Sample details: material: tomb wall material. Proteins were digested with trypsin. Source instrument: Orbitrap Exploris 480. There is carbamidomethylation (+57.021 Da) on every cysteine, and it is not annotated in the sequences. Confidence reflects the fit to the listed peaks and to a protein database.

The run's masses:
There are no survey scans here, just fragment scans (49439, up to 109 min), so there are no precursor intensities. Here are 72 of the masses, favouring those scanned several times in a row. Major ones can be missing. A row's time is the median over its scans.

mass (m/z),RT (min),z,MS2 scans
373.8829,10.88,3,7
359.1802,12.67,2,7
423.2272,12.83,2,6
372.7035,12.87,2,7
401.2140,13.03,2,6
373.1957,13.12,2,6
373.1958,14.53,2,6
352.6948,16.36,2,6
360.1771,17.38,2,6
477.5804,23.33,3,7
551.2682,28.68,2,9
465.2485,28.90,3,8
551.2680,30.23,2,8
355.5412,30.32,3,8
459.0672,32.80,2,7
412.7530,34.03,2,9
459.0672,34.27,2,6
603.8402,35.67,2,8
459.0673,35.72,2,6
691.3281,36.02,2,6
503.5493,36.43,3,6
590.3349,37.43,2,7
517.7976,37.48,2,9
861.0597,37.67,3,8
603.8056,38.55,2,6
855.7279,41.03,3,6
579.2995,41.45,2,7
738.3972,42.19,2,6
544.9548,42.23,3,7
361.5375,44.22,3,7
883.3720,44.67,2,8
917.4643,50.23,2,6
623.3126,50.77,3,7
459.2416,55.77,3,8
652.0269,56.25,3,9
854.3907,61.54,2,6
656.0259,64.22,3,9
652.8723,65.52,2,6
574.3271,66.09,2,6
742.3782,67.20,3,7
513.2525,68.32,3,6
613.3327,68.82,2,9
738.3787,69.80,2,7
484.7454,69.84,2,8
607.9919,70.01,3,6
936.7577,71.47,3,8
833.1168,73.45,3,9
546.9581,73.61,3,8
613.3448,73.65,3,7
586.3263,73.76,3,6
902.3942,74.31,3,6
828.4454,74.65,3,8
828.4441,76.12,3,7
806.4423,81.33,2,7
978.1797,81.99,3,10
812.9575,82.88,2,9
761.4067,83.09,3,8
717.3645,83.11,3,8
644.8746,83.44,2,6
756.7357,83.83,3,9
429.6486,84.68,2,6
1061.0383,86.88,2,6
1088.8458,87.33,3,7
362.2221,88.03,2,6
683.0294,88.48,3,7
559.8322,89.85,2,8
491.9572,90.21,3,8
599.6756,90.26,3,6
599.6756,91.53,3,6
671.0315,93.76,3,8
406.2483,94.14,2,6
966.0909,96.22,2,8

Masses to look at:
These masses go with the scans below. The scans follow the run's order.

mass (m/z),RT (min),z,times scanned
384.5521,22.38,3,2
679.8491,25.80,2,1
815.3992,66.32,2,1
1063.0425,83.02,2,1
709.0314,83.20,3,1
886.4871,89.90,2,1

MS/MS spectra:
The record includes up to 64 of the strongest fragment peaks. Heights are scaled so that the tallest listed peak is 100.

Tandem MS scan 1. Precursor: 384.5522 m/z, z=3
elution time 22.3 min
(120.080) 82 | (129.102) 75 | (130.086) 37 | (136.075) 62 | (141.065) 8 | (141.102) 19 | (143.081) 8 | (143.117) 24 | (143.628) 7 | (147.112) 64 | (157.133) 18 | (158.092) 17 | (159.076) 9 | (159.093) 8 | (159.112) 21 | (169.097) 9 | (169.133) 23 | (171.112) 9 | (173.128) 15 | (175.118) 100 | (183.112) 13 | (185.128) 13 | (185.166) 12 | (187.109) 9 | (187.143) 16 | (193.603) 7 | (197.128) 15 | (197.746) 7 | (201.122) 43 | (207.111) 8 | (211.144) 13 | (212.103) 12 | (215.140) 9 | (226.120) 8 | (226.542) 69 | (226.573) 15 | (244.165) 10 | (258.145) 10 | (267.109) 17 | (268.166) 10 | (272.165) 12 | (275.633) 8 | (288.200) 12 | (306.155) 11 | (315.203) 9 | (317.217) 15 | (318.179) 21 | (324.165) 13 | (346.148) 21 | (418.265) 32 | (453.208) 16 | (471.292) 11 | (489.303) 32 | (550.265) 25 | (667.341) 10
Candidates:
1. SVHEPLATGIK, probability 0.99
Explained peaks: 129.102 y1-H2O, 147.112 y1, 201.122 y4-NH3²⁺, 130.086 y1-NH3, 489.303 y5, 418.265 y4, 550.265 b5, 159.112 y3²⁺, 453.208 b4, 317.217 y3, 324.165 b3, 471.292 y5-H2O, 306.155 b3-H2O, 169.097 b2-H2O, 187.109 b2, 275.633 b5²⁺

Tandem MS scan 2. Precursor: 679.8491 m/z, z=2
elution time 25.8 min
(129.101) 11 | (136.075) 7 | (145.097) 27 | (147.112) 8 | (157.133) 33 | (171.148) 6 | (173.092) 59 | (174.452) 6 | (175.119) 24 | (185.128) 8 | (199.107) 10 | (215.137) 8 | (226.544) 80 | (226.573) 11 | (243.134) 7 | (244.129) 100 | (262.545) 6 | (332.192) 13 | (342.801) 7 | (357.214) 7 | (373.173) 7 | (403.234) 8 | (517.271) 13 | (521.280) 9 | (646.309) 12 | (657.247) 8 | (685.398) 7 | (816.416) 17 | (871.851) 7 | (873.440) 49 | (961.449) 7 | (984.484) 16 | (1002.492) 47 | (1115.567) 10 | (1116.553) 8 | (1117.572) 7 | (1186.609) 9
Candidates:
1. TAAIEGGIENANAK, probability 0.99
Explained peaks: 244.129 b3, 173.092 b2, 873.440 y9, 1002.492 y10, 157.133 internal-AI-CO, 145.097 a2, 816.416 y8, 332.192 y3, 517.271 y5, 646.309 y6, 129.101 y1-H2O, 1115.567 y11, 1186.609 y12, 185.128 internal-AI, 147.112 y1, 215.137 internal-IE-CO, 403.234 y4, 243.134 internal-IE, 357.214 b4

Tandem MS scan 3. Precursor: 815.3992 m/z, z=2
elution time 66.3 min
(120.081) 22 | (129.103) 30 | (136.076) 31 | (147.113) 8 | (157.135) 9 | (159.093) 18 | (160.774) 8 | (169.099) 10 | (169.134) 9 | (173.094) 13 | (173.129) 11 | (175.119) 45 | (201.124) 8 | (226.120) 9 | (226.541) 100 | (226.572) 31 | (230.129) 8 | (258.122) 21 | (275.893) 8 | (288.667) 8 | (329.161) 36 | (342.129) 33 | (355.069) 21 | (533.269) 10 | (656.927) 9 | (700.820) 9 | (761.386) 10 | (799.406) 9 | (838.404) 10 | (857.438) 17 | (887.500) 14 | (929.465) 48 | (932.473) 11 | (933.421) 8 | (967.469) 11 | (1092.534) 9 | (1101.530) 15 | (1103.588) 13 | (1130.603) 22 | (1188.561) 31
Candidates:
1. WAALSGDPADIAATDR, probability 0.99
Explained peaks: 929.465 y9, 175.119 y1, 329.161 b3, 1188.561 y12, 258.122 b2, 159.093 immonium W, 1101.530 y11, 761.386 y7, 533.269 y5, 230.129 a2

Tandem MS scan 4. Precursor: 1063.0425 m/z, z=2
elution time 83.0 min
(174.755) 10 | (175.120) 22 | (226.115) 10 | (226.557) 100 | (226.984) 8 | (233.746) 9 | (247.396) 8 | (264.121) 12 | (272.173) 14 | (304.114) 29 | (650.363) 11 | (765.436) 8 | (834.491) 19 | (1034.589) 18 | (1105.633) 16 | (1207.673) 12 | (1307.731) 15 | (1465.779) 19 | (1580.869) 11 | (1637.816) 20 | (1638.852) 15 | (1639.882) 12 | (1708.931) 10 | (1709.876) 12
Candidates:
1. TSDIAGDGTTTATVLAQAIYR, probability 0.90
Explained peaks: 304.114 b3, 175.120 y1, 1465.779 y14, 834.491 y7, 1034.589 y9, 1105.633 y10, 1307.731 y12, 650.363 y5

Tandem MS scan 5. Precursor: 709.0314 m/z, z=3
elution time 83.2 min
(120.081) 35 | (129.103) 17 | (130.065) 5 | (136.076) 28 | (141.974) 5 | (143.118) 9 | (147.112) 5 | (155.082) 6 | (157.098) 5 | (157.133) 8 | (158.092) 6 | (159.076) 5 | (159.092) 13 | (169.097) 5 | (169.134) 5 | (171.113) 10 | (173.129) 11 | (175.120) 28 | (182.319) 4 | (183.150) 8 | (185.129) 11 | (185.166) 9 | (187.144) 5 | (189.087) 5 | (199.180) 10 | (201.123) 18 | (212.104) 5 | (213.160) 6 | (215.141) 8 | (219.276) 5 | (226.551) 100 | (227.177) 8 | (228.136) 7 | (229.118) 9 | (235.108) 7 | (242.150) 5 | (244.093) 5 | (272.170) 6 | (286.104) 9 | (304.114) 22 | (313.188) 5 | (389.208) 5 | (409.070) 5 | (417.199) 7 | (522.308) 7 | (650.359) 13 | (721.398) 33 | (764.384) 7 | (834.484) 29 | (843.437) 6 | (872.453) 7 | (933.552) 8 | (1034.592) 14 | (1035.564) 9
The same neutral mass as scan 4, at another charge and at about the same time. The peaks in common include scan 4's b3, y1, y5, y7 and y9.
Candidates:
1. TSDIAGDGTTTATVLAQAIYR, probability 0.99
Explained peaks: 721.398 y6, 834.484 y7, 175.120 y1, 136.076 immonium Y, 304.114 b3, 1034.592 y9, 650.359 y5, 286.104 b3-H2O, 933.552 y8, 522.308 y4, 417.199 b4, 158.092 y1-NH3, 313.188 internal-LAQ, 189.087 b2, 242.150 internal-IAG, 244.093 internal-AGD

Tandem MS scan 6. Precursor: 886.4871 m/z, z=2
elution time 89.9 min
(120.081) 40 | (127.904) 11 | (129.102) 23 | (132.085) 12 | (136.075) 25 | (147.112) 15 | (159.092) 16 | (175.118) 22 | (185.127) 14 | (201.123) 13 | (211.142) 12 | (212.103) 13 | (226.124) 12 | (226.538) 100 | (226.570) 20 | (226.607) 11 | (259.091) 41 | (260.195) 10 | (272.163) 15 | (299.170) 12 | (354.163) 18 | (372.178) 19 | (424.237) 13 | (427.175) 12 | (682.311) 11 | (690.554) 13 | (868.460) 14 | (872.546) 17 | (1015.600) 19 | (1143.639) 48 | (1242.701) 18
Candidates:
1. EEIASVGAGQIVAVMGLK, probability 0.90
Explained peaks: 1143.639 y12, 259.091 b2, 129.102 y1-H2O, 372.178 b3, 1015.600 y10, 354.163 b3-H2O, 1242.701 y13, 147.112 y1, 299.170 internal-GQI, 260.195 y2

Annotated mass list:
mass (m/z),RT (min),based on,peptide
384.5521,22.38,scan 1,SVHEPLATGIK
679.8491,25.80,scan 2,TAAIEGGIENANAK
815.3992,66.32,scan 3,WAALSGDPADIAATDR
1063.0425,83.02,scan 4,TSDIAGDGTTTATVLAQAIYR
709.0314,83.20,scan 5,TSDIAGDGTTTATVLAQAIYR
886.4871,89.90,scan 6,EEIASVGAGQIVAVMGLK